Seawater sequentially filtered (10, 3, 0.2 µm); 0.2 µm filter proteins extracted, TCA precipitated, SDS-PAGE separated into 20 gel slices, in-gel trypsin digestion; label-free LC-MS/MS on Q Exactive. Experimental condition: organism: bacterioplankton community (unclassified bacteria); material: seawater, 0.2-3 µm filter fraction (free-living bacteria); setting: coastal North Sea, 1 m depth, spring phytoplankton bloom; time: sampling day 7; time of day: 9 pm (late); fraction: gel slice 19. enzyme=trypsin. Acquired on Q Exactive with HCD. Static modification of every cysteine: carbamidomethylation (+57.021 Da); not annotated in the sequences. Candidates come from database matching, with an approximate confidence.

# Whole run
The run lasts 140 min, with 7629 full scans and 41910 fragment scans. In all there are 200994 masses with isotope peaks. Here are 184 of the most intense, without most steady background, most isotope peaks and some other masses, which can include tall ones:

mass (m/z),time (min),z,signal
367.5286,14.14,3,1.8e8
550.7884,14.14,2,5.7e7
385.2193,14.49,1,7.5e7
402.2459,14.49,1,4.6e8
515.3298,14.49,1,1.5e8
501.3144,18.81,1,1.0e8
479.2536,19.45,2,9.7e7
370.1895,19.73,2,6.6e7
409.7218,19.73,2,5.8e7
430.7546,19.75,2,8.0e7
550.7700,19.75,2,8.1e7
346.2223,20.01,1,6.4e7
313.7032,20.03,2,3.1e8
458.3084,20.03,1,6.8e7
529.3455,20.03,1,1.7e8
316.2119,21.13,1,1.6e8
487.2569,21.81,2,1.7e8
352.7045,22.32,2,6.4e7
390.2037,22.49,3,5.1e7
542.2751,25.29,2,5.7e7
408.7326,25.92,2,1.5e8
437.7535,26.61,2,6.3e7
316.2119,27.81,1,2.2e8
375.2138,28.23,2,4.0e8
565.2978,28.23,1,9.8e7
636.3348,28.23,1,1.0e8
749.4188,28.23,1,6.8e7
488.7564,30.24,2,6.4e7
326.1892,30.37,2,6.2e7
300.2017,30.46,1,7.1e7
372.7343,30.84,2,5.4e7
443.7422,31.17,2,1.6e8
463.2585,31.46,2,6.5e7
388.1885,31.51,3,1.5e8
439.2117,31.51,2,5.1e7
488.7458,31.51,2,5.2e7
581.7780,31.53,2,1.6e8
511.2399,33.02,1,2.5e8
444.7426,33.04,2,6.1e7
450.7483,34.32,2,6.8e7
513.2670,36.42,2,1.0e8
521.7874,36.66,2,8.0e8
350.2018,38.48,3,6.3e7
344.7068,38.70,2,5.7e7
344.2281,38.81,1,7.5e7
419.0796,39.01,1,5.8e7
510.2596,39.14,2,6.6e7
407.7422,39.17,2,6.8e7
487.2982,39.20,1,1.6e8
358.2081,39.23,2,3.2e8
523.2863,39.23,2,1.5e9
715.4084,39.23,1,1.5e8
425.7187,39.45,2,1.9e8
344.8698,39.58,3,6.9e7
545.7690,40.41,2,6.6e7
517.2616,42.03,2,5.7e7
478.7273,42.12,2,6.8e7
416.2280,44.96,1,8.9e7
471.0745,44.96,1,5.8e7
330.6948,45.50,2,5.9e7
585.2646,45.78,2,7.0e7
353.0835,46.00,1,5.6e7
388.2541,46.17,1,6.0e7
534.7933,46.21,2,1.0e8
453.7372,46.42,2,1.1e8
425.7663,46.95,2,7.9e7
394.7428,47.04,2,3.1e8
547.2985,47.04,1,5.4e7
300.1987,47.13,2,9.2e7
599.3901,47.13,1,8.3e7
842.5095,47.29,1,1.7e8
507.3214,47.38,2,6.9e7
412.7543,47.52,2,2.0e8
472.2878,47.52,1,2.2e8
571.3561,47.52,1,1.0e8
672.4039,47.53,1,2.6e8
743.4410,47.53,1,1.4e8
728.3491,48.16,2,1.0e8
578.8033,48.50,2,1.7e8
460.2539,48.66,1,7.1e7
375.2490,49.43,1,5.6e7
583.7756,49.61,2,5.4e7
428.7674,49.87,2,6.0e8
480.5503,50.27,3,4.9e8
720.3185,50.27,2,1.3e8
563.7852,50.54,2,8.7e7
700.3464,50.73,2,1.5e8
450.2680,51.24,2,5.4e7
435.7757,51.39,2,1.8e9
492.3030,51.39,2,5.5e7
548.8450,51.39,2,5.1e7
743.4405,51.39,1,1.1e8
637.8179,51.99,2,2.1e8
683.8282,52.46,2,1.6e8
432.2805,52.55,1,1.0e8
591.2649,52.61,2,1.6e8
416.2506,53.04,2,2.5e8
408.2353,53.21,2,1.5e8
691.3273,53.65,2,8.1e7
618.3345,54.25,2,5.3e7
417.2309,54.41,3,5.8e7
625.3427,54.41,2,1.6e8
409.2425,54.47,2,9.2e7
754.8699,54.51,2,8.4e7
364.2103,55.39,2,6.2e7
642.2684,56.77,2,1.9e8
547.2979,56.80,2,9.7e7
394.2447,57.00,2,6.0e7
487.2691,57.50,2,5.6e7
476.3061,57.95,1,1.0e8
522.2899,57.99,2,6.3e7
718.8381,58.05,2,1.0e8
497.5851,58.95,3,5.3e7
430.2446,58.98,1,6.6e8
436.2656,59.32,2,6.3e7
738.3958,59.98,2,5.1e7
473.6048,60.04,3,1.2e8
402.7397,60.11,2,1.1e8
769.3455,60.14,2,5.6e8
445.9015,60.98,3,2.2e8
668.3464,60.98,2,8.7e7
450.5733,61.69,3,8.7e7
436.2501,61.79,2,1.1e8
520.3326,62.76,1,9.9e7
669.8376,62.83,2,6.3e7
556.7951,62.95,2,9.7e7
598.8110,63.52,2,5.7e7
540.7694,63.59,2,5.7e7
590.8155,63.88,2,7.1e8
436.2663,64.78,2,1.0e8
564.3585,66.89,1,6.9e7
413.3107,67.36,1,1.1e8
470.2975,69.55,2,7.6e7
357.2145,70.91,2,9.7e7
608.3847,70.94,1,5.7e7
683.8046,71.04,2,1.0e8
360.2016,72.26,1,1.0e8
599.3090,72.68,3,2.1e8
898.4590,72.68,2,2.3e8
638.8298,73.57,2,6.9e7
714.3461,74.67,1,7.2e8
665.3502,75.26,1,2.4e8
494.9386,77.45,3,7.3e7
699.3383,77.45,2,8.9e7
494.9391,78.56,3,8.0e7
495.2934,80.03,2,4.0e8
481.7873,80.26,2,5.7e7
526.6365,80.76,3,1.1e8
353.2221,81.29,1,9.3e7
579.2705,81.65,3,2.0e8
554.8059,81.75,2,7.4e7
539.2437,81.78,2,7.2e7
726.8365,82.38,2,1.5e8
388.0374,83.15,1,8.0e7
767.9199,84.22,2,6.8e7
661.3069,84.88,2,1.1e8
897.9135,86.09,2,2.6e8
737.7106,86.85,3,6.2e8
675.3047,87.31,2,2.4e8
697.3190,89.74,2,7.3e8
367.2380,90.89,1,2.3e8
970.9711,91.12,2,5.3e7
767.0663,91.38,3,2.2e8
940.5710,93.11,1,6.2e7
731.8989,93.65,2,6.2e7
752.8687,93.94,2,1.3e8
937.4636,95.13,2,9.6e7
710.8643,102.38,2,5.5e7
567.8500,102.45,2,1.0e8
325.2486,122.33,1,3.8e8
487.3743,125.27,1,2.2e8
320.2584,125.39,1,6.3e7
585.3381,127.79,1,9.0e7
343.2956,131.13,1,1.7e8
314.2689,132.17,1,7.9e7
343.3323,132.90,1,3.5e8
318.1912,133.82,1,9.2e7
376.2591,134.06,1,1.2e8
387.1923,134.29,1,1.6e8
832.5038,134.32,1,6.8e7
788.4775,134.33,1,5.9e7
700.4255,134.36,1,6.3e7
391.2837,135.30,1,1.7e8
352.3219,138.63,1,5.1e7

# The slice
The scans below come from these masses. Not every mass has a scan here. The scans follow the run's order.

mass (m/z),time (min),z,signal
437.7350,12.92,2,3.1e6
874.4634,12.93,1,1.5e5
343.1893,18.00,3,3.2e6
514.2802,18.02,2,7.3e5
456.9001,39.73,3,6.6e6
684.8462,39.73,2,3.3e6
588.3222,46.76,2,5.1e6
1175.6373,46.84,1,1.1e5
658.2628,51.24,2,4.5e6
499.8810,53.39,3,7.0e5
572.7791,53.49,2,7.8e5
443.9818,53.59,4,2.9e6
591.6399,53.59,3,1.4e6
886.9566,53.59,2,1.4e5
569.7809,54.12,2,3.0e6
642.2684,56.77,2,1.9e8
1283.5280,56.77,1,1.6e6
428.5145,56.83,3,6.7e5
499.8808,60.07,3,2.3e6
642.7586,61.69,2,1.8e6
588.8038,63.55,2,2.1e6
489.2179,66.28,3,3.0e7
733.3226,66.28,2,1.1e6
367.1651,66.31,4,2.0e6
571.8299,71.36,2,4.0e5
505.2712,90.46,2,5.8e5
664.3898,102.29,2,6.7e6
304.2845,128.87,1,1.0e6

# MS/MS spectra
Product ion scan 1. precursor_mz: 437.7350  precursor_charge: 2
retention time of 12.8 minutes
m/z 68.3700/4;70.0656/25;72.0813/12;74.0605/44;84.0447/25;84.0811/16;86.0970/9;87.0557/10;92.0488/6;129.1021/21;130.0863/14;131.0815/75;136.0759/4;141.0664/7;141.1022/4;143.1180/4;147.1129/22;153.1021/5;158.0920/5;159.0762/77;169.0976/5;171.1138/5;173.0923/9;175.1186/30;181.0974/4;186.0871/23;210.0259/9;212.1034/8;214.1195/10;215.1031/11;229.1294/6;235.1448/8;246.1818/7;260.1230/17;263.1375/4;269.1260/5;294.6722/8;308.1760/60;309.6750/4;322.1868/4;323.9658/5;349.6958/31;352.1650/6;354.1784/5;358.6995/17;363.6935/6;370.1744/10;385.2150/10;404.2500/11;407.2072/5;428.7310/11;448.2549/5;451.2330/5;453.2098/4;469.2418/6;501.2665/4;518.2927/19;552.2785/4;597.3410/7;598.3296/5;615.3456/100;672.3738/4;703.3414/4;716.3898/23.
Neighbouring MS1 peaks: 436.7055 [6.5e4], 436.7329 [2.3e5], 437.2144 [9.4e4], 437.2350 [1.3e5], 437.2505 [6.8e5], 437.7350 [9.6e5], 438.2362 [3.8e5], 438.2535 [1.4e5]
Ions assigned: 147.1129 y1 +K; 246.1818 y2 +V; 404.2500 y4 +GT; 518.2927 y5 +N; 615.3456 y6 +P; 308.1760 y6^2; 716.3898 y7 +T; 358.6995 y7^2; 159.0762 b2 +SA; 260.1230 b3 +T; 129.1021 y1-H2O; 130.0863 y1-NH3; 501.2665 y5-NH3; 349.6958 y7-H2O^2; 385.2150 y8-H2O^2; 141.0664 b2-H2O; 453.2098 b5-H2O; 131.0815 a2; 428.7310 parent-H2O^2; 173.0923 internal-AT; 212.1034 internal-PN; 269.1260 internal-PNG; 370.1744 internal-TPNG; 469.2418 internal-PNGTV; 70.0656 immonium P; 72.0813 immonium V; 74.0605 immonium T; 84.0811 immonium K-NH3; 87.0557 immonium N
Proposed peptide: SATPNGTVK
Assignment confidence: 99%

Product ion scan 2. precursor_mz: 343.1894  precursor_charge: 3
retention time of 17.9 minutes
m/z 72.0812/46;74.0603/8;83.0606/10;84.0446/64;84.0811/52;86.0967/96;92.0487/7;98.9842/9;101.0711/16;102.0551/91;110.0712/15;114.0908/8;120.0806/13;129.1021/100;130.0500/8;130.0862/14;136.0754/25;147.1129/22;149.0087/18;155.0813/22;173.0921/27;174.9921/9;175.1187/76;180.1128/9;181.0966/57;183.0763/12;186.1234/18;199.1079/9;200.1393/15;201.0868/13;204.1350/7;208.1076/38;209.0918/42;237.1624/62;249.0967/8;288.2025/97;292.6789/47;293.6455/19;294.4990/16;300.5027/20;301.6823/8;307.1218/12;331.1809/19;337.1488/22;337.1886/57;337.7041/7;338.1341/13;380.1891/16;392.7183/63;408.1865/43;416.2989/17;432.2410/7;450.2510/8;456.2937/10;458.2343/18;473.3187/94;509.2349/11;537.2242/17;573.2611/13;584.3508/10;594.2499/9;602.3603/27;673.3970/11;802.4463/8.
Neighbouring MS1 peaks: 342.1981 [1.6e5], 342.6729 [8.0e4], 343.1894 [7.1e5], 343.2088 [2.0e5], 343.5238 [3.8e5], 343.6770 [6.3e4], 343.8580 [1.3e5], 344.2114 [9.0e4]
Ions assigned: 175.1187 y1 +R; 288.2025 y2 +I; 416.2989 y3 +K; 473.3187 y4 +G; 237.1624 y4^2; 602.3603 y5 +E; 301.6823 y5^2; 673.3970 y6 +A; 802.4463 y7 +E; 450.2510 y8^2 +P; 300.5027 y8^3; 200.1393 y3-NH3^2; 456.2937 y4-NH3; 584.3508 y5-H2O; 292.6789 y5-H2O^2; 392.7183 y7-H2O^2; 208.1076 b2-H2O; 209.0918 b2-NH3; 337.1488 b3-H2O; 338.1341 b3-NH3; 408.1865 b4-H2O; 537.2242 b5-H2O; 594.2499 b6-H2O; 101.0711 a1; 337.1886 parent-H2O^3; 173.0921 internal-EA-CO; 183.0763 internal-EA-H2O; 186.1234 internal-GK; 201.0868 internal-EA; 84.0446 immonium E-H2O; 84.0811 immonium K-NH3; 86.0967 immonium L/I; 102.0551 immonium E
Proposed peptide: QPEAEGKIR
Assignment confidence: 99%

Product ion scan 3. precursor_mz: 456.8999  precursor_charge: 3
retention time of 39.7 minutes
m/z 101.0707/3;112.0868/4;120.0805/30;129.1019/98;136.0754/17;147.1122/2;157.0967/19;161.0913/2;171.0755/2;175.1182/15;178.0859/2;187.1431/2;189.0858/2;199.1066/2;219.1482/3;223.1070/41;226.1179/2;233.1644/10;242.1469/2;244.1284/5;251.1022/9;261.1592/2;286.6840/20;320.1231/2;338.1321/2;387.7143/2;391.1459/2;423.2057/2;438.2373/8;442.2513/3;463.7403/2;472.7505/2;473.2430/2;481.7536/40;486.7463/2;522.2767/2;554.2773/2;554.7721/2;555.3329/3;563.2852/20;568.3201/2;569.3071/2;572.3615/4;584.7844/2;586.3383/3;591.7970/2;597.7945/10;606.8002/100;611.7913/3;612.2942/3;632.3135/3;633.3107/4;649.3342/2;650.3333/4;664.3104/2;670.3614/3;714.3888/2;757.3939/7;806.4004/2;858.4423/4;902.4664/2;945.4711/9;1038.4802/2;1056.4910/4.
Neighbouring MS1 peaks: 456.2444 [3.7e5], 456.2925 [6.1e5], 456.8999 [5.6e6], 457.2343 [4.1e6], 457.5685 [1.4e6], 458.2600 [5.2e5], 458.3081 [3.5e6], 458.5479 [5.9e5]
Ions assigned: 175.1182 y1 +R; 572.3615 y4 +IQR; 286.6840 y4^2; 387.7143 y6^2 +SD; 438.2373 y7^2 +T; 481.7536 y8^2 +S; 563.2852 y9^2 +Y; 606.8002 y10^2 +S; 157.0967 b2 +GV; 244.1284 b3 +S; 1038.4802 b10; 597.7945 b11^2 +R; 442.2513 y3-NH3; 555.3329 y4-NH3; 670.3614 y5-NH3; 757.3939 y6-NH3; 858.4423 y7-NH3; 945.4711 y8-NH3; 472.7505 y8-H2O^2; 473.2430 y8-NH3^2; 554.2773 y9-H2O^2; 554.7721 y9-NH3^2; 226.1179 b3-H2O; 129.1019 a2; 161.0913 internal-ST-CO; 171.0755 internal-ST-H2O; 189.0858 internal-ST; 223.1070 internal-SY-CO; 251.1022 internal-SY; 320.1231 internal-SYS-H2O; 338.1321 internal-SYS; 391.1459 internal-STSD; 101.0707 immonium Q; 112.0868 immonium R-NH3; 136.0754 immonium Y
Proposed peptide: GVSYSTSDIQRR
Assignment confidence: 99%

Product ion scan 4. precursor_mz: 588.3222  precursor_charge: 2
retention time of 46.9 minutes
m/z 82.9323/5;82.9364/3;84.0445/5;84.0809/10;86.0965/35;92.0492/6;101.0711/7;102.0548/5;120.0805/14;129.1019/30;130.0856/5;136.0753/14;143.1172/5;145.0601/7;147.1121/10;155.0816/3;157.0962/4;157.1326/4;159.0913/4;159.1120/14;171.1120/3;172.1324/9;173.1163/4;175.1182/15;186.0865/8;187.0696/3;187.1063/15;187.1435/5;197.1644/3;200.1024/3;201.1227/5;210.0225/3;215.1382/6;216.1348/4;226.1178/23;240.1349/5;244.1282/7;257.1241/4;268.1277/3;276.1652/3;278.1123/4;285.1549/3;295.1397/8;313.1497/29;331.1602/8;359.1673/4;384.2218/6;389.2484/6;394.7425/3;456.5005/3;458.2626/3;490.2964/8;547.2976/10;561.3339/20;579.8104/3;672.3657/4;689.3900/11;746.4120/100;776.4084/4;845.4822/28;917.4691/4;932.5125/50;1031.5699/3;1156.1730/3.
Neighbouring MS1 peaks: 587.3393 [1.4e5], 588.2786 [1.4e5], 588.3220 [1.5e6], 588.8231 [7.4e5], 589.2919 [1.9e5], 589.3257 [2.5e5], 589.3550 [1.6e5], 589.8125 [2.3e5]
Ions assigned: 175.1182 y1 +R; 276.1652 y2 +T; 389.2484 y3 +L; 490.2964 y4 +T; 561.3339 y5 +A; 689.3900 y6 +Q; 746.4120 y7 +G; 845.4822 y8 +V; 932.5125 y9 +S; 145.0601 b2 +GS; 244.1282 b3 +V; 331.1602 b4 +S; 672.3657 y6-NH3; 226.1178 b3-H2O; 313.1497 b4-H2O; 216.1348 a3; 579.8104 parent-NH3^2; 129.1019 internal-VG-CO; 157.0962 internal-VG; 159.1120 internal-SV-CO; 186.0865 internal-GQ; 187.1063 internal-SV; 187.1435 internal-TL-CO; 200.1024 internal-QA; 215.1382 internal-TL; 257.1241 internal-GQA; 285.1549 internal-VGQ; 84.0445 immonium Q-NH3; 86.0965 immonium L/I; 101.0711 immonium Q
Proposed peptide: GSVSVGQATLTR
Assignment confidence: 99%

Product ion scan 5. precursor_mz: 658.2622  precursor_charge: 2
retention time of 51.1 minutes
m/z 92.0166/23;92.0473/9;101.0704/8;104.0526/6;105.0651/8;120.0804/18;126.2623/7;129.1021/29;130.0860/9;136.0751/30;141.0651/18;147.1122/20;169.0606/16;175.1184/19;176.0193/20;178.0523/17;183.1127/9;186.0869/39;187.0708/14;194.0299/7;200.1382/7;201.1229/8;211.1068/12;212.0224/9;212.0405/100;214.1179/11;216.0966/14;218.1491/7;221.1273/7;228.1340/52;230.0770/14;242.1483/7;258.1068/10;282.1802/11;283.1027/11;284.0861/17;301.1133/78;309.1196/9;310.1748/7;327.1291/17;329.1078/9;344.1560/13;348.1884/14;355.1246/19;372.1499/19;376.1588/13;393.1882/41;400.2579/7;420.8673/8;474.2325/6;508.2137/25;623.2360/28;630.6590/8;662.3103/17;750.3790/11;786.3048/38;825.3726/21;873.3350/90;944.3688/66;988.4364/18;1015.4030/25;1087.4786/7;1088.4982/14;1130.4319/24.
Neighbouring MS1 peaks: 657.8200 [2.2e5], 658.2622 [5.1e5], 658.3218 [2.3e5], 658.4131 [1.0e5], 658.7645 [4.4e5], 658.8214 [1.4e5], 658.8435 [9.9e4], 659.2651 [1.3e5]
Ions assigned: 175.1184 y1 +R; 393.1882 y2 +W[Dioxidation]; 508.2137 y3 +D; 623.2360 y4 +D; 786.3048 y5 +Y; 873.3350 y6 +S; 944.3688 y7 +A; 1015.4030 y8 +A; 1130.4319 y9 +D; 186.0869 b2 +AN; 301.1133 b3 +D; 372.1499 b4 +A; 376.1588 y2-NH3; 169.0606 b2-NH3; 283.1027 b3-H2O; 284.0861 b3-NH3; 355.1246 b4-NH3; 344.1560 a4; 187.0708 internal-DA; 230.0770 internal-ND; 258.1068 internal-DAA; 136.0751 immonium Y
Proposed peptide: ANDAASYDDW[Dioxidation]R
Assignment confidence: 90%

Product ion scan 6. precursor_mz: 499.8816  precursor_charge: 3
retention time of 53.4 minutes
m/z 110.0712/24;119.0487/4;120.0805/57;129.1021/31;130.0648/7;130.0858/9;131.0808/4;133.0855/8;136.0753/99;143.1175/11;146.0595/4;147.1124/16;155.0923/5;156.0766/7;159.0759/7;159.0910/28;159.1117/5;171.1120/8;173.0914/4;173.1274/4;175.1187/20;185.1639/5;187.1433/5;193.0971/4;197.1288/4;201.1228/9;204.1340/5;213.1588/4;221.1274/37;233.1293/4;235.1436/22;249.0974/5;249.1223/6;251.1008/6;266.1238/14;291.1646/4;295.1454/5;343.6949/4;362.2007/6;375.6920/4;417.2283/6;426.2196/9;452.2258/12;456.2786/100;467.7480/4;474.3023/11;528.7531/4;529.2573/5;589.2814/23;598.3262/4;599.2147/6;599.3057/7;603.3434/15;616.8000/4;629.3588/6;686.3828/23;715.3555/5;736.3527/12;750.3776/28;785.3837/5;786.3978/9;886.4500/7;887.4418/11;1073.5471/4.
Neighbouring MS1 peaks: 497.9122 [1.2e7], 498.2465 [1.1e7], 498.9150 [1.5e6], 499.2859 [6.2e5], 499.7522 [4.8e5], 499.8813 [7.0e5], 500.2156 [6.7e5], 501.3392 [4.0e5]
Ions assigned: 156.0766 y1 +H; 426.2196 y3 +NR; 589.2814 y4 +Y; 295.1454 y4^2; 736.3527 y5 +F; 266.1238 b2 +HQ; 599.2147 b4 +W[Dioxidation]D; 249.0974 b2-NH3; 110.0712 immonium H; 120.0805 immonium F; 136.0753 immonium Y; 159.0910 immonium W
Proposed peptide: HQW[Dioxidation]DYFYNRH
Assignment confidence: 75%

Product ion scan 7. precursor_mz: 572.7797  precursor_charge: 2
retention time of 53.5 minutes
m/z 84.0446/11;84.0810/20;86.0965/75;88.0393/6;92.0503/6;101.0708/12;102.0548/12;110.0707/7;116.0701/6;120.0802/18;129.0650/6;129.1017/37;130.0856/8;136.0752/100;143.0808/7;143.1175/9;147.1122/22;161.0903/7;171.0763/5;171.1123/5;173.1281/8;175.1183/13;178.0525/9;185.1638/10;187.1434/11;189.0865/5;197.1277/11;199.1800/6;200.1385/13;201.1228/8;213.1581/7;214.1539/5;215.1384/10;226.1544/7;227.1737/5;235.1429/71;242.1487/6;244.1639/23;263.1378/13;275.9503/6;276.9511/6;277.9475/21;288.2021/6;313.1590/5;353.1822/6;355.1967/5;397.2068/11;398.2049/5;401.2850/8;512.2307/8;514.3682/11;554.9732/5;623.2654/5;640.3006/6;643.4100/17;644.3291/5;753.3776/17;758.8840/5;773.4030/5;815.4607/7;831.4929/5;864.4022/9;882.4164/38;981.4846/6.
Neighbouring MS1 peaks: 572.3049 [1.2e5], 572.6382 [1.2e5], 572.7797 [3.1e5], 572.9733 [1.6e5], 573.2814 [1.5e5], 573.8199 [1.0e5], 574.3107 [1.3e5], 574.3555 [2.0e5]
Ions assigned: 147.1122 y1 +K; 397.2068 y3 +SY; 512.2307 y4 +D; 753.3776 y6 +LQ; 882.4164 y7 +E; 981.4846 y8 +V; 263.1378 b2 +YV; 129.1017 y1-H2O; 130.0856 y1-NH3; 623.2654 y5-NH3; 864.4022 y7-H2O; 235.1429 a2; 214.1539 internal-LQ-CO; 242.1487 internal-LQ; 84.0446 immonium E-H2O; 84.0810 immonium K-NH3; 86.0965 immonium L/I; 88.0393 immonium D; 101.0708 immonium Q; 102.0548 immonium E; 136.0752 immonium Y
Proposed peptide: YVELQDSYK
Assignment confidence: 99%

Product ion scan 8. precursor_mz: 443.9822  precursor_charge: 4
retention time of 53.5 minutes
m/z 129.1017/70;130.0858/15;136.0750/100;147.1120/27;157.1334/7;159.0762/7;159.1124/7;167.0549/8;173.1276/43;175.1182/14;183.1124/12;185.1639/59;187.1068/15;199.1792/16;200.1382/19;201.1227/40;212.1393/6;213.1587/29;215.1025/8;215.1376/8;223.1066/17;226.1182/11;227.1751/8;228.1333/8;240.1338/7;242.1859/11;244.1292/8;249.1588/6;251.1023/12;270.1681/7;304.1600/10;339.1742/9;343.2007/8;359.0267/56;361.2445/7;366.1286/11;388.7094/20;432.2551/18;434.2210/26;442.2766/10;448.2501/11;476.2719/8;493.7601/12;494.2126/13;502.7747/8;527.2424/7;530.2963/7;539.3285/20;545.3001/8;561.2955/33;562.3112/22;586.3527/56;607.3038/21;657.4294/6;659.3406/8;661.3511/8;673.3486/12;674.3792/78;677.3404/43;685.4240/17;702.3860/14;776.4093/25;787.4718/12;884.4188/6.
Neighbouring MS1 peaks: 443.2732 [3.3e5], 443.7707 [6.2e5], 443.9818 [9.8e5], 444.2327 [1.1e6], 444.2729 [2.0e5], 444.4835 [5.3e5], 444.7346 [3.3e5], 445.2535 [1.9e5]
Ions assigned: 147.1120 y1 +K; 434.2210 y4 +SAE; 562.3112 y5 +K; 677.3404 y6 +D; 339.1742 y6^2; 776.4093 y7 +V; 388.7094 y7^2; 242.1859 b2 +LK; 607.3038 b5 +SYD; 304.1600 b5^2; 884.4188 b7 +YN; 129.1017 y1-H2O; 130.0858 y1-NH3; 493.7601 y9-NH3^2; 366.1286 internal-SYD; 136.0750 immonium Y
Proposed peptide: LKSYDYNLVDKSAEK
Assignment confidence: 99%

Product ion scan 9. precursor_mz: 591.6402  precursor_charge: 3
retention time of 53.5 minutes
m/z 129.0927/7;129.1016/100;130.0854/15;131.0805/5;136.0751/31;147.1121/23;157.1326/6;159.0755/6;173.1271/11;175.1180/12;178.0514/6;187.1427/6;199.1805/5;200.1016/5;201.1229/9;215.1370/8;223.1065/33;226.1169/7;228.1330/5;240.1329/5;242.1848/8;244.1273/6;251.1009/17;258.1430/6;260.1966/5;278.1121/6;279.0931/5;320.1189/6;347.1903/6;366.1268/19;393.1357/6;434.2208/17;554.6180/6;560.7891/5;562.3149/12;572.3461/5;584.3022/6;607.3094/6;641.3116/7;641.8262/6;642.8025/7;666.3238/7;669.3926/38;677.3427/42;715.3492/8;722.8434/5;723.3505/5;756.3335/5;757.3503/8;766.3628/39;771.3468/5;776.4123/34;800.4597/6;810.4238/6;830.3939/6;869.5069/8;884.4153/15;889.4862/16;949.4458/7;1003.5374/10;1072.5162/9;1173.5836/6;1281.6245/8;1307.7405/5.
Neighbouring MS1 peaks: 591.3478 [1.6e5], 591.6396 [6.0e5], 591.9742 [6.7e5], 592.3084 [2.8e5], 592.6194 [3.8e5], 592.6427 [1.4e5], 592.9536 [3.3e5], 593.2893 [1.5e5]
Same neutral mass as scan 8, in a different charge state and at about the same time. Recurring here: that scan's b2, b5, b7, y1, y4, y5, y6 and y7.
Ions assigned: 147.1121 y1 +K; 347.1903 y3 +AE; 434.2208 y4 +S; 562.3149 y5 +K; 677.3427 y6 +D; 776.4123 y7 +V; 889.4862 y8 +L; 1003.5374 y9 +N; 1281.6245 y11 +DY; 641.3116 y11^2; 722.8434 y12^2 +Y; 766.3628 y13^2 +S; 242.1848 b2 +LK; 607.3094 b5 +SYD; 884.4153 b7 +YN; 129.1016 y1-H2O; 130.0854 y1-NH3; 258.1430 y2-H2O; 757.3503 y13-H2O^2; 366.1268 internal-SYD; 393.1357 internal-DYN; 136.0751 immonium Y; 723.3505 y12^2 isotope
Proposed peptide: LKSYDYNLVDKSAEK
Assignment confidence: 99%

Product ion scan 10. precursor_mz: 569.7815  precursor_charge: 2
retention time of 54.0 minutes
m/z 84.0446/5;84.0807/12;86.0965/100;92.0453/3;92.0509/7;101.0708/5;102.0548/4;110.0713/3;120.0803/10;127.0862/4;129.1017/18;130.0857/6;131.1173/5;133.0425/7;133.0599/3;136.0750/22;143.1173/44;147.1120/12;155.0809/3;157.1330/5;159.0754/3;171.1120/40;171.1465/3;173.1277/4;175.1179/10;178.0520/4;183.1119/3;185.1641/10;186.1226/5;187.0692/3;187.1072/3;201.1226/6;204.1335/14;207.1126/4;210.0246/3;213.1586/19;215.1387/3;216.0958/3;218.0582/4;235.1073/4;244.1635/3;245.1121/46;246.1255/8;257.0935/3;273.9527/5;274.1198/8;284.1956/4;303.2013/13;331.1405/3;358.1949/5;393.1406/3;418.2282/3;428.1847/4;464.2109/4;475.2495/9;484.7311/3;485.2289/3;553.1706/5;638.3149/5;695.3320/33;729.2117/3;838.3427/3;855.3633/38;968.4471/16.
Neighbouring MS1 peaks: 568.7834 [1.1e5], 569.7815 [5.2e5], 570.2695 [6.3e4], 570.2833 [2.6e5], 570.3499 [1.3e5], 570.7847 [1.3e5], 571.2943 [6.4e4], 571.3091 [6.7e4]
Ions assigned: 147.1120 y1 +K; 204.1335 y2 +G; 303.2013 y3 +V; 418.2282 y4 +D; 475.2495 y5 +G; 638.3149 y6 +Y; 695.3320 y7 +G; 855.3633 y8 +C; 428.1847 y8^2; 968.4471 y9 +I; 484.7311 y9^2; 171.1120 b2 +AV; 284.1956 b3 +I; 129.1017 y1-H2O; 130.0857 y1-NH3; 186.1226 y2-H2O; 187.1072 y2-NH3; 838.3427 y8-NH3; 143.1173 a2; 185.1641 internal-VI-CO; 213.1586 internal-VI; 218.0582 internal-CG; 246.1255 internal-IC-CO; 274.1198 internal-IC; 331.1405 internal-ICG; 393.1406 internal-GYGD; 84.0807 immonium K-NH3; 86.0965 immonium L/I; 133.0425 immonium C(cam); 136.0750 immonium Y; 485.2289 y9^2 isotope
Proposed peptide: AVICGYGDVGK
Assignment confidence: 99%

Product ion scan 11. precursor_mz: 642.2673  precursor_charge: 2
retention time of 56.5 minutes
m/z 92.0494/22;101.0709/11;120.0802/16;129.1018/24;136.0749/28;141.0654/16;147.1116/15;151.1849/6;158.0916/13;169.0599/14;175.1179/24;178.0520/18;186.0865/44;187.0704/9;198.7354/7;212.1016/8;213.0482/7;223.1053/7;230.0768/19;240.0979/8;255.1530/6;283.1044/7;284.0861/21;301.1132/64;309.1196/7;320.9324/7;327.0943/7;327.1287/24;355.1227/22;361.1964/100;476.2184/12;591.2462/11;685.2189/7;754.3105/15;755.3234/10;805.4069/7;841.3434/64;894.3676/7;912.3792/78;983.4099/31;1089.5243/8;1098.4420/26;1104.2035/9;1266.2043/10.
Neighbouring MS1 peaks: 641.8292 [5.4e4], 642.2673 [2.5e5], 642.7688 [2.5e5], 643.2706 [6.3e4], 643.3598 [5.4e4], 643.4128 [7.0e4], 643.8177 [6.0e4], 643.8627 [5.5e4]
Against scan 5, this peptide measures about 31.99 Da lighter. The peaks in common include scan 5's b2, b3 and y1. Moved by the same mass: scan 5's y2 to 361.1964, y3 to 476.2184, y4 to 591.2462, y5 to 754.3105, y6 to 841.3434.
Ions assigned: 175.1179 y1 +R; 361.1964 y2 +W; 476.2184 y3 +D; 591.2462 y4 +D; 754.3105 y5 +Y; 841.3434 y6 +S; 912.3792 y7 +A; 983.4099 y8 +A; 1098.4420 y9 +D; 186.0865 b2 +AN; 301.1132 b3 +D; 894.3676 y7-H2O; 169.0599 b2-NH3; 283.1044 b3-H2O; 284.0861 b3-NH3; 355.1227 b4-NH3; 158.0916 a2; 187.0704 internal-DA; 230.0768 internal-ND; 136.0749 immonium Y
Proposed peptide: ANDAASYDDWR
Assignment confidence: 99%

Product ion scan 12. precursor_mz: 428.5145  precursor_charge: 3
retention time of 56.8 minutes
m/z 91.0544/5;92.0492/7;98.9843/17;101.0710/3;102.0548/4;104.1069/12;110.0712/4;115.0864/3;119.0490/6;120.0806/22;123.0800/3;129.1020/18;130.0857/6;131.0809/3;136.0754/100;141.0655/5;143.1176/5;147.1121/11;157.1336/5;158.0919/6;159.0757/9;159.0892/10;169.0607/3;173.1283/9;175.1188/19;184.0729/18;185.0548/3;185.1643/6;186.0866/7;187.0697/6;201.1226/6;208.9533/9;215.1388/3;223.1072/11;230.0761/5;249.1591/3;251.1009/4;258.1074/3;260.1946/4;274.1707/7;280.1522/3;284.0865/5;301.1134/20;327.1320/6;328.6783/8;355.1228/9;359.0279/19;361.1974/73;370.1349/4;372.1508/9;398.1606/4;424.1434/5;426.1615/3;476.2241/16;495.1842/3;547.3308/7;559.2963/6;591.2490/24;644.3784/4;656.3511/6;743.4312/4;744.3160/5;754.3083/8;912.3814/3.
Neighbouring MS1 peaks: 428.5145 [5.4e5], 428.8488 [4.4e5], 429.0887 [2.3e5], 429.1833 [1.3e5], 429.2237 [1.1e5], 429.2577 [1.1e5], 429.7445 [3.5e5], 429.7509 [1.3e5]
The same neutral mass as scan 11, at another charge and at about the same time. Shared peaks include scan 11's b2, b3, y1, y2, y3, y4, y5 and y7.
Ions assigned: 175.1188 y1 +R; 361.1974 y2 +W; 476.2241 y3 +D; 591.2490 y4 +D; 754.3083 y5 +Y; 912.3814 y7 +AS; 186.0866 b2 +AN; 301.1134 b3 +D; 372.1508 b4 +A; 169.0607 b2-NH3; 284.0865 b3-NH3; 355.1228 b4-NH3; 426.1615 b5-NH3; 158.0919 a2; 131.0809 internal-AS-CO; 141.0655 internal-AS-H2O; 159.0757 internal-AS; 187.0697 internal-DA; 223.1072 internal-SY-CO; 230.0761 internal-ND; 251.1009 internal-SY; 258.1074 internal-DAA; 136.0754 immonium Y; 159.0892 immonium W
Proposed peptide: ANDAASYDDWR
Assignment confidence: 99%

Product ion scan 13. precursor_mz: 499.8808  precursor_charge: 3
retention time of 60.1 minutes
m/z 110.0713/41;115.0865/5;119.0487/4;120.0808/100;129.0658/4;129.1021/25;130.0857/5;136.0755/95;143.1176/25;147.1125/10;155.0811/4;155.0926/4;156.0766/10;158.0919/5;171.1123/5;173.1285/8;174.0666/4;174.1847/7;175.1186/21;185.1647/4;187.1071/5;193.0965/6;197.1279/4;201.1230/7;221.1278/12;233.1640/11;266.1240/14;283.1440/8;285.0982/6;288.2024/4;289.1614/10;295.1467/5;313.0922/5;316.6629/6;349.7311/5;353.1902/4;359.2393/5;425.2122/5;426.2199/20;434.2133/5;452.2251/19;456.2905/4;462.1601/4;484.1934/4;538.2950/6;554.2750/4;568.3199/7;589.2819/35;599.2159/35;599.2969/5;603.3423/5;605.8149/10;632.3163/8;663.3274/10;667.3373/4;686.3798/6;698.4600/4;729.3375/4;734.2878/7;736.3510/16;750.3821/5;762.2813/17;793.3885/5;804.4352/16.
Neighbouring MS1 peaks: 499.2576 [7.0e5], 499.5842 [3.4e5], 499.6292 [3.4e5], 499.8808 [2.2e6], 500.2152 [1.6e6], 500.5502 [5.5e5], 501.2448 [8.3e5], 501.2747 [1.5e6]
Ions assigned: 156.0766 y1 +H; 426.2199 y3 +NR; 589.2819 y4 +Y; 295.1467 y4^2; 736.3510 y5 +F; 266.1240 b2 +HQ; 484.1934 b3 +W[Dioxidation]; 599.2159 b4 +D; 762.2813 b5 +Y; 734.2878 a5; 434.2133 internal-YNR; 462.1601 internal-QW[Dioxidation]D; 110.0713 immonium H; 120.0808 immonium F; 136.0755 immonium Y
Proposed peptide: HQW[Dioxidation]DYFYNRH
Assignment confidence: 90%

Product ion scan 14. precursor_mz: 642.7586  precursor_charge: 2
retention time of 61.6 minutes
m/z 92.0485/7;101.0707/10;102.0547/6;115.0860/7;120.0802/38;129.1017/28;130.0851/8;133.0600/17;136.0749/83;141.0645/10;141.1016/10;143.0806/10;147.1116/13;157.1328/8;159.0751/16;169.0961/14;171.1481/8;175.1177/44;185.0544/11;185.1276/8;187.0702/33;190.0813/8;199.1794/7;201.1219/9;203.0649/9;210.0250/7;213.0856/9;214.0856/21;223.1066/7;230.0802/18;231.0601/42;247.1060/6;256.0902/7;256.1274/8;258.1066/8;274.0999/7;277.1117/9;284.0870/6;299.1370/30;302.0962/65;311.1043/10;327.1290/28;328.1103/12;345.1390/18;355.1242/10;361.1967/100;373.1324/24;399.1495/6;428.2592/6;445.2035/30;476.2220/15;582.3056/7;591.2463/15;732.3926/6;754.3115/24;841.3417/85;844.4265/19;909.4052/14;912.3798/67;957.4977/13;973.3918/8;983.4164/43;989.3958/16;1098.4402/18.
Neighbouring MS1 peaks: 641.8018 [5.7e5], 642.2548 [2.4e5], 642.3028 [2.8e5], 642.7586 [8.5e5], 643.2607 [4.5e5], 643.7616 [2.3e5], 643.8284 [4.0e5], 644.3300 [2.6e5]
Compared with scan 12, the neutral mass is about 0.98 Da heavier. Shared peaks include that scan's y1, y2, y3, y4, y5 and y7. Shifted by that mass: scan 12's b2 to 187.0702, b3 to 302.0962, b4 to 373.1324.
Ions assigned: 175.1177 y1 +R; 361.1967 y2 +W; 476.2220 y3 +D; 591.2463 y4 +D; 754.3115 y5 +Y; 841.3417 y6 +S; 912.3798 y7 +A; 983.4164 y8 +A; 1098.4402 y9 +D; 187.0702 b2 +AN[Deamidated]; 302.0962 b3 +D; 373.1324 b4 +A; 284.0870 b3-H2O; 355.1242 b4-H2O; 159.0751 a2; 274.0999 a3; 345.1390 a4; 115.0860 internal-AA-CO; 143.0806 internal-AA; 203.0649 internal-N[Deamidated]D-CO; 231.0601 internal-N[Deamidated]D; 258.1066 internal-DAA; 136.0749 immonium Y
Proposed peptide: AN[Deamidated]DAASYDDWR
Assignment confidence: 98%

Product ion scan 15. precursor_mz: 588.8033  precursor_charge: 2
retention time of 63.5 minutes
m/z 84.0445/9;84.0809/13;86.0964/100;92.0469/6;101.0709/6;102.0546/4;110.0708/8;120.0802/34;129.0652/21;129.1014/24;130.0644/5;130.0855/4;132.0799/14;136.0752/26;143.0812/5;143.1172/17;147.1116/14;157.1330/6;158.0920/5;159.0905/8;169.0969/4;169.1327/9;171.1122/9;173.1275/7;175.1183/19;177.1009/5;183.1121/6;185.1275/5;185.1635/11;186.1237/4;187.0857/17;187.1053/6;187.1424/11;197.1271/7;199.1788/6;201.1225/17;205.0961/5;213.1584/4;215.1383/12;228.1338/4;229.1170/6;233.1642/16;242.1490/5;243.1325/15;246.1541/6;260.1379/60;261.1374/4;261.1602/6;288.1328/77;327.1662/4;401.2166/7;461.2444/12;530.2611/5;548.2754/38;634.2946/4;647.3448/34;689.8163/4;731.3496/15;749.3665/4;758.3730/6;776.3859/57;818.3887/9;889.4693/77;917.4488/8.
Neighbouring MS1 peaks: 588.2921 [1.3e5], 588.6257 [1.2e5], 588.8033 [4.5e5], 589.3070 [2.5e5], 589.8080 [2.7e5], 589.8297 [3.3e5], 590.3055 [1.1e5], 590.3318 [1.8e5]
Ions assigned: 175.1183 y1 +R; 246.1541 y2 +A; 461.2444 y5 +GAS; 548.2754 y6 +S; 647.3448 y7 +V; 776.3859 y8 +E; 889.4693 y9 +I; 288.1328 b2 +TW; 401.2166 b3 +I; 530.2611 b4 +E; 158.0920 y1-NH3; 758.3730 y8-H2O; 260.1379 a2; 101.0709 internal-GA-CO; 129.0652 internal-GA; 169.0969 internal-VS-H2O; 187.1053 internal-VS; 201.1225 internal-EV-CO; 215.1383 internal-IE-CO; 229.1170 internal-EV; 243.1325 internal-IE; 84.0445 immonium E-H2O; 86.0964 immonium L/I; 102.0546 immonium E; 159.0905 immonium W
Proposed peptide: TWIEVSGASAR
Assignment confidence: 99%

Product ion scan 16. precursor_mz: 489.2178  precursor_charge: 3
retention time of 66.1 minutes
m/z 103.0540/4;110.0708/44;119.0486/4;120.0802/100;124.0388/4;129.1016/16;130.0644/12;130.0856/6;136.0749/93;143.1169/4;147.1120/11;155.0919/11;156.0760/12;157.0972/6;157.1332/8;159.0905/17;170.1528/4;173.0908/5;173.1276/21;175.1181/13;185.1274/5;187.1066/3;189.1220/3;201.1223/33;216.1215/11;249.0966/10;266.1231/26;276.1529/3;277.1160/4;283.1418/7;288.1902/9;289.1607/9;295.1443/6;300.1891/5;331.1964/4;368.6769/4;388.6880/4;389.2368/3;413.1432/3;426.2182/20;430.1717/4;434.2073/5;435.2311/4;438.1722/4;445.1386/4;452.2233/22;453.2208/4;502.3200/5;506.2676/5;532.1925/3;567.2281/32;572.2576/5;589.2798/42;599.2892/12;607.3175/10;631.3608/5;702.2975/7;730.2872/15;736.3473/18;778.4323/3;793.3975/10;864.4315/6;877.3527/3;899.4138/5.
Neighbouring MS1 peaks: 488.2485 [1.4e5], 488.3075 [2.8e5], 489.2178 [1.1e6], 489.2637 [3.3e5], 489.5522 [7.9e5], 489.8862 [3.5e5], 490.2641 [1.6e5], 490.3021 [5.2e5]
Against scan 13, this peptide measures about 31.99 Da lighter. The peaks in common include scan 13's b2, y1, y3, y4, y4^2 and y5. Shifted by that mass: that scan's b4 to 567.2281, b5 to 730.2872.
Ions assigned: 156.0760 y1 +H; 426.2182 y3 +NR; 589.2798 y4 +Y; 295.1443 y4^2; 736.3473 y5 +F; 368.6769 y5^2; 899.4138 y6 +Y; 266.1231 b2 +HQ; 567.2281 b4 +WD; 730.2872 b5 +Y; 877.3527 b6 +F; 572.2576 y4-NH3; 249.0966 b2-NH3; 702.2975 a5; 430.1717 internal-QWD; 110.0708 immonium H; 120.0802 immonium F; 136.0749 immonium Y; 159.0905 immonium W
Proposed peptide: HQWDYFYNRH
Assignment confidence: 99%

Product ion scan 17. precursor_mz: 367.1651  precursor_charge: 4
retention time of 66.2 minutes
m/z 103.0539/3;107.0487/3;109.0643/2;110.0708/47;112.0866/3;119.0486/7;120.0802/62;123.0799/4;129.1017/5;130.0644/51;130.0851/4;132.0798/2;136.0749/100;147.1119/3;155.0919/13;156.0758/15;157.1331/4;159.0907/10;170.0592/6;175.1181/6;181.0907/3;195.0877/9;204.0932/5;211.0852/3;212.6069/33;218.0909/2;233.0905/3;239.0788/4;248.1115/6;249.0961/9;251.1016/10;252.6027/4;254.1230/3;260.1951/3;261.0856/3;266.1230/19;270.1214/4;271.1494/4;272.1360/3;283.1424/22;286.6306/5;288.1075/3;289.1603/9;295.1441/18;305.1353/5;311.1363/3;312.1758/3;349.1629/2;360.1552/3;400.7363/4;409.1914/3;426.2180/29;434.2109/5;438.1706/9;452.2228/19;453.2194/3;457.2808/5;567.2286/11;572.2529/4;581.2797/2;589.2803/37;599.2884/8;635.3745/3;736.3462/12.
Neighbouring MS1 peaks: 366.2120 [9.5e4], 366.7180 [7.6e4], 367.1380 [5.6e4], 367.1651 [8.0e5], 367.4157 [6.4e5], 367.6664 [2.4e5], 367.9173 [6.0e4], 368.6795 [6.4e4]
The same neutral mass as scan 16, at another charge and at about the same time. Shared peaks include that scan's b2, b4, y1, y3, y4, y4^2 and y5.
Ions assigned: 156.0758 y1 +H; 312.1758 y2 +R; 426.2180 y3 +N; 589.2803 y4 +Y; 295.1441 y4^2; 736.3462 y5 +F; 266.1230 b2 +HQ; 567.2286 b4 +WD; 409.1914 y3-NH3; 572.2529 y4-NH3; 286.6306 y4-NH3^2; 248.1115 b2-H2O; 249.0961 b2-NH3; 218.0909 b3-NH3^2; 271.1494 internal-NR; 283.1424 internal-YF-CO; 311.1363 internal-YF; 434.2109 internal-YNR; 581.2797 internal-FYNR; 110.0708 immonium H; 112.0866 immonium R-NH3; 120.0802 immonium F; 136.0749 immonium Y; 159.0907 immonium W
Proposed peptide: HQWDYFYNRH
Assignment confidence: 99%

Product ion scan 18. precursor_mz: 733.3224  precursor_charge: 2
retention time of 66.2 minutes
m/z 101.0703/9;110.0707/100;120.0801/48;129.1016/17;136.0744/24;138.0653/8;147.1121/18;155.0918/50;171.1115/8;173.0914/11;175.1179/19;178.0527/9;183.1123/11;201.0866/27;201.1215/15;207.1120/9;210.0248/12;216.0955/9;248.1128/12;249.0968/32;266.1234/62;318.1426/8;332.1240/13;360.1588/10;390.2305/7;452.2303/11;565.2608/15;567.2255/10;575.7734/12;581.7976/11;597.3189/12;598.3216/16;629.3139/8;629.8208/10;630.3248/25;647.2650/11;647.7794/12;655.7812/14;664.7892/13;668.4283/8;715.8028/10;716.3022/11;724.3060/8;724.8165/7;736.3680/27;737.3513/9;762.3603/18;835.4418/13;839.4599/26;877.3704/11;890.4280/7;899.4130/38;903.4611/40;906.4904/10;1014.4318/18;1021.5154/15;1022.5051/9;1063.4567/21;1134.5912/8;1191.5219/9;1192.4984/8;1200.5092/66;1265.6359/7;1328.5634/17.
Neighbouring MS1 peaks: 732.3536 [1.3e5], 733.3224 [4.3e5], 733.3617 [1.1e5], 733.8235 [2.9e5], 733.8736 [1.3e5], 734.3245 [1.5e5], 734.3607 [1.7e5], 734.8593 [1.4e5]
The same neutral mass as scan 16, in a different charge state and at about the same time. The peaks in common include scan 16's b2, b4 and y6.
Ions assigned: 899.4130 y6; 1014.4318 y7 +D; 1200.5092 y8 +W; 1328.5634 y9 +Q; 664.7892 y9^2; 266.1234 b2 +HQ; 567.2255 b4 +WD; 655.7812 b9^2; 138.0653 y1-H2O; 360.1588 y5-NH3^2; 248.1128 b2-H2O; 249.0968 b2-NH3; 647.2650 b9-NH3^2; 724.3060 parent-H2O^2; 101.0703 immonium Q; 110.0707 immonium H; 120.0801 immonium F; 136.0744 immonium Y
Proposed peptide: HQWDYFYNRH
Assignment confidence: 99%

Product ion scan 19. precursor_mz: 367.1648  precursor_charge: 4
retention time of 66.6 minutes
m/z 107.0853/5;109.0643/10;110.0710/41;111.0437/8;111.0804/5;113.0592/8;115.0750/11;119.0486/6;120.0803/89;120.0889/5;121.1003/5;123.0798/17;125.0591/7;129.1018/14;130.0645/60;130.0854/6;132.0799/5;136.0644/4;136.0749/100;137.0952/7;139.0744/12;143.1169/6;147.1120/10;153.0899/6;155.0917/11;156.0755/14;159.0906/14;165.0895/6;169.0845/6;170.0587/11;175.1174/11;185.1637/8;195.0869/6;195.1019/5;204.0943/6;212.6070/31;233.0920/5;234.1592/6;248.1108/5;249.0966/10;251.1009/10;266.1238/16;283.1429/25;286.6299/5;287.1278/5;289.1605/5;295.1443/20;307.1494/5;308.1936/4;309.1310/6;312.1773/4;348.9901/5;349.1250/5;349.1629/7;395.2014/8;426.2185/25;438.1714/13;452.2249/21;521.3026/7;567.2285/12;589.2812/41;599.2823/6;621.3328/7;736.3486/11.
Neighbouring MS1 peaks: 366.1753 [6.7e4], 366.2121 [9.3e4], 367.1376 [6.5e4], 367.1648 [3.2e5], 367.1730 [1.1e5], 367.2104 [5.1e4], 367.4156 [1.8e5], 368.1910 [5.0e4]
The same precursor as scan 17 and at about the same time. Shared peaks include scan 17's b2, b4, y1, y2, y3, y4, y4^2 and y5.
Ions assigned: 156.0755 y1 +H; 312.1773 y2 +R; 426.2185 y3 +N; 589.2812 y4 +Y; 295.1443 y4^2; 736.3486 y5 +F; 266.1238 b2 +HQ; 567.2285 b4 +WD; 286.6299 y4-NH3^2; 248.1108 b2-H2O; 249.0966 b2-NH3; 110.0710 immonium H; 120.0803 immonium F; 136.0749 immonium Y; 159.0906 immonium W
Proposed peptide: HQWDYFYNRH
Assignment confidence: 99%

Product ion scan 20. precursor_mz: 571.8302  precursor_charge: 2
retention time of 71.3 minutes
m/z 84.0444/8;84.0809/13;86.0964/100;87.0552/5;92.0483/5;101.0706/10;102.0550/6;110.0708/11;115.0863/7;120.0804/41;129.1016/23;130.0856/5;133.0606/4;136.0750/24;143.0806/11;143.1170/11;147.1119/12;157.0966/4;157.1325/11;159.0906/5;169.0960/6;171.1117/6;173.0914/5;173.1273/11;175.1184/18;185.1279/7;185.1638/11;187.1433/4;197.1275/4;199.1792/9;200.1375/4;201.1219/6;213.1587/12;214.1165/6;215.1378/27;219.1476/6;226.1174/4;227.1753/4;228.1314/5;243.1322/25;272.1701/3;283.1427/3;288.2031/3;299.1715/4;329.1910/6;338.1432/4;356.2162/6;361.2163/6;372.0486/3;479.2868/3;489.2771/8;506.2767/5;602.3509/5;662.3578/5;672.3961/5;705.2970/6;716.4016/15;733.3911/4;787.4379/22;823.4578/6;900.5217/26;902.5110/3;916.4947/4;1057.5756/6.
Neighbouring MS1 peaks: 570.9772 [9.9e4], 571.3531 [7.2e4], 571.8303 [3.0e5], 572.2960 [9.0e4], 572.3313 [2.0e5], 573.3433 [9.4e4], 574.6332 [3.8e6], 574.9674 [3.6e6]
Ions assigned: 175.1184 y1 +R; 361.2163 y3 +SV; 489.2771 y4 +Q; 716.4016 y6 +NL; 787.4379 y7 +A; 900.5217 y8 +L; 243.1322 b2 +LE; 356.2162 b3 +L; 506.2767 y9-H2O^2; 215.1378 a2; 299.1715 internal-LAN; 84.0444 immonium E-H2O; 86.0964 immonium L/I; 87.0552 immonium N; 101.0706 immonium Q; 102.0550 immonium E
Proposed peptide: LELANLQSVR
Assignment confidence: 95%

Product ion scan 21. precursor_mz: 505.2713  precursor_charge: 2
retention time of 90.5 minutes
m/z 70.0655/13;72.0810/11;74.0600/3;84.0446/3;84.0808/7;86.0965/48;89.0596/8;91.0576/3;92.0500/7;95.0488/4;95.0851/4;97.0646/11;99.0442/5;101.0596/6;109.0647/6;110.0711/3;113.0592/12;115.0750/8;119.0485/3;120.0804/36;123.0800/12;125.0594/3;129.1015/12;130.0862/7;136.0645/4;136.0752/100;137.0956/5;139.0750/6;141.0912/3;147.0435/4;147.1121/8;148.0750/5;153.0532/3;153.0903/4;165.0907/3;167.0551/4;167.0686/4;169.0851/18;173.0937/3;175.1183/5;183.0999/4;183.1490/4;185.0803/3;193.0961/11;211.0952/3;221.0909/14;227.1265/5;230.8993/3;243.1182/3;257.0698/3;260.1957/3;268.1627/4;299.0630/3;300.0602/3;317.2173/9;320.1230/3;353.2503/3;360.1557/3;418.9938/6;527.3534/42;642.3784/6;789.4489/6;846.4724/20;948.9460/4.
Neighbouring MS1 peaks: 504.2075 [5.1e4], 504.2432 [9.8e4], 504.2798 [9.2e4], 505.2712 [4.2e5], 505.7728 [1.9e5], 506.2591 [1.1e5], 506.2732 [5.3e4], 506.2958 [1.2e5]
Ions assigned: 147.1121 y1 +K; 260.1957 y2 +L; 317.2173 y3 +G; 527.3534 y5 +PL; 642.3784 y6 +D; 789.4489 y7 +F; 846.4724 y8 +G; 221.0909 b2 +YG; 129.1015 y1-H2O; 130.0862 y1-NH3; 193.0961 a2; 268.1627 internal-PLG; 320.1230 internal-GFD; 360.1557 internal-FDP; 70.0655 immonium P; 84.0808 immonium K-NH3; 86.0965 immonium L/I; 120.0804 immonium F; 136.0752 immonium Y
Proposed peptide: YGFDPLGLK
Assignment confidence: 99%

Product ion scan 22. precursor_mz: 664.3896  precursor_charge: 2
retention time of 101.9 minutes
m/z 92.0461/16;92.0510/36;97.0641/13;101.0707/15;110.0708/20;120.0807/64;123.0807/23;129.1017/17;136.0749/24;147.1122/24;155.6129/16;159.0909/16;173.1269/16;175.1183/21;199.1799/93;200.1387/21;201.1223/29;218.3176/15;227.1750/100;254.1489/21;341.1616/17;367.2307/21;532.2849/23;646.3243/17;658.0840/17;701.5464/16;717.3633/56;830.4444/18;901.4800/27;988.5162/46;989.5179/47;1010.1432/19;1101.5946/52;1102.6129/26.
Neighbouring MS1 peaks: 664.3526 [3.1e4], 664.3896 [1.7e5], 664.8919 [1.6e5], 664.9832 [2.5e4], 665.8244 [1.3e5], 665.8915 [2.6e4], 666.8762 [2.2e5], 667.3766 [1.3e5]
Ions assigned: 147.1122 y1 +K; 532.2849 y4 +WQA; 646.3243 y5 +N; 717.3633 y6 +A; 830.4444 y7 +I; 901.4800 y8 +A; 988.5162 y9 +S; 1101.5946 y10 +L; 227.1750 b2 +LL; 129.1017 y1-H2O; 200.1387 y2-H2O; 201.1223 y2-NH3; 199.1799 a2; 101.0707 immonium Q; 159.0909 immonium W; 989.5179 y9 isotope
Proposed peptide: LLLSAIANWQAK
Assignment confidence: 99%

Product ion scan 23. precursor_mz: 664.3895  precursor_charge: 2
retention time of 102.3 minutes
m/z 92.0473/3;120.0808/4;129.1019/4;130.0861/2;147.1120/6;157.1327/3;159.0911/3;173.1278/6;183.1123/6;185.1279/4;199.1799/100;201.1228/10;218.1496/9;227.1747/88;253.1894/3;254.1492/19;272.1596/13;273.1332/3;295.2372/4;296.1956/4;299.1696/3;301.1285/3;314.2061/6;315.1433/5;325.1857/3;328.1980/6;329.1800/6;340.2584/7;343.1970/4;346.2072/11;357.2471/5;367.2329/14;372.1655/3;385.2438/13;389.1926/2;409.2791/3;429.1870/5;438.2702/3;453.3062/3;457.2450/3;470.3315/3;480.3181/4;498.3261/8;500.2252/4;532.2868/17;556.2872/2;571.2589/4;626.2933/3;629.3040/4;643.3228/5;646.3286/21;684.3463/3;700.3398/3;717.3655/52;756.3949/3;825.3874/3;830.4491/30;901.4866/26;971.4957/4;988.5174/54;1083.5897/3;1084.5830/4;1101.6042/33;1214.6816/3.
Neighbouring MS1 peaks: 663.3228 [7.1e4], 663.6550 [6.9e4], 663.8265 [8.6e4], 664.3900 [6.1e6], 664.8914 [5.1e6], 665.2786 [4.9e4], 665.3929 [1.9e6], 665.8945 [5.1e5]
The same precursor as scan 22 and at about the same time. Recurring here: that scan's y1, y4, y5, y6, y7, y8, y9 and y10.
Ions assigned: 147.1120 y1 +K; 218.1496 y2 +A; 346.2072 y3 +Q; 532.2868 y4 +W; 646.3286 y5 +N; 717.3655 y6 +A; 830.4491 y7 +I; 901.4866 y8 +A; 988.5174 y9 +S; 1101.6042 y10 +L; 1214.6816 y11 +L; 227.1747 b2 +LL; 340.2584 b3 +L; 498.3261 b5 +SA; 129.1019 y1-H2O; 130.0861 y1-NH3; 201.1228 y2-NH3; 328.1980 y3-H2O; 329.1800 y3-NH3; 629.3040 y5-NH3; 700.3398 y6-NH3; 971.4957 y9-NH3; 1083.5897 y10-H2O; 1084.5830 y10-NH3; 409.2791 b4-H2O; 480.3181 b5-H2O; 199.1799 a2; 470.3315 a5; 157.1327 internal-AI-CO; 185.1279 internal-AI; 254.1492 internal-LSA-H2O; 272.1596 internal-LSA; 273.1332 internal-NW-CO; 296.1956 internal-LLS-H2O; 299.1696 internal-IAN; 301.1285 internal-NW; 314.2061 internal-LLS; 315.1433 internal-WQ; 343.1970 internal-SAIA; 372.1655 internal-ANW; 385.2438 internal-LLSA; 429.1870 internal-NWQ; 500.2252 internal-ANWQ; 159.0911 immonium W
Proposed peptide: LLLSAIANWQAK
Assignment confidence: 99%

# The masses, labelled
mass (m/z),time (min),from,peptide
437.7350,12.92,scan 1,SATPNGTVK
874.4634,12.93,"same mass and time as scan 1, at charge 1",SATPNGTVK
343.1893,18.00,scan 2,QPEAEGKIR
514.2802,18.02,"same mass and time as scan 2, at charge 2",QPEAEGKIR
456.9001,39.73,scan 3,GVSYSTSDIQRR
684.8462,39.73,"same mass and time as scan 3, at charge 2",GVSYSTSDIQRR
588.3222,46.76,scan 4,GSVSVGQATLTR
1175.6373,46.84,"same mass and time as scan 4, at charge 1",GSVSVGQATLTR
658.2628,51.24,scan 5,ANDAASYDDW[Dioxidation]R
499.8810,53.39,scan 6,HQW[Dioxidation]DYFYNRH (uncertain)
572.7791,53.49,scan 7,YVELQDSYK
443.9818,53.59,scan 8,LKSYDYNLVDKSAEK
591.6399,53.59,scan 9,LKSYDYNLVDKSAEK
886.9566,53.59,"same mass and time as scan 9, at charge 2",LKSYDYNLVDKSAEK
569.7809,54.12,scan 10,AVICGYGDVGK
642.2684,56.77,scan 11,ANDAASYDDWR
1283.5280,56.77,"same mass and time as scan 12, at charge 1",ANDAASYDDWR
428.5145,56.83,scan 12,ANDAASYDDWR
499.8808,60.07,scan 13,HQW[Dioxidation]DYFYNRH
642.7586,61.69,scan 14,AN[Deamidated]DAASYDDWR
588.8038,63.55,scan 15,TWIEVSGASAR
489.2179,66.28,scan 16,HQWDYFYNRH
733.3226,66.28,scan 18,HQWDYFYNRH
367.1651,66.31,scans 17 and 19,HQWDYFYNRH
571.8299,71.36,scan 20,LELANLQSVR
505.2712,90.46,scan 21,YGFDPLGLK
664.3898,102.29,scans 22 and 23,LLLSAIANWQAK
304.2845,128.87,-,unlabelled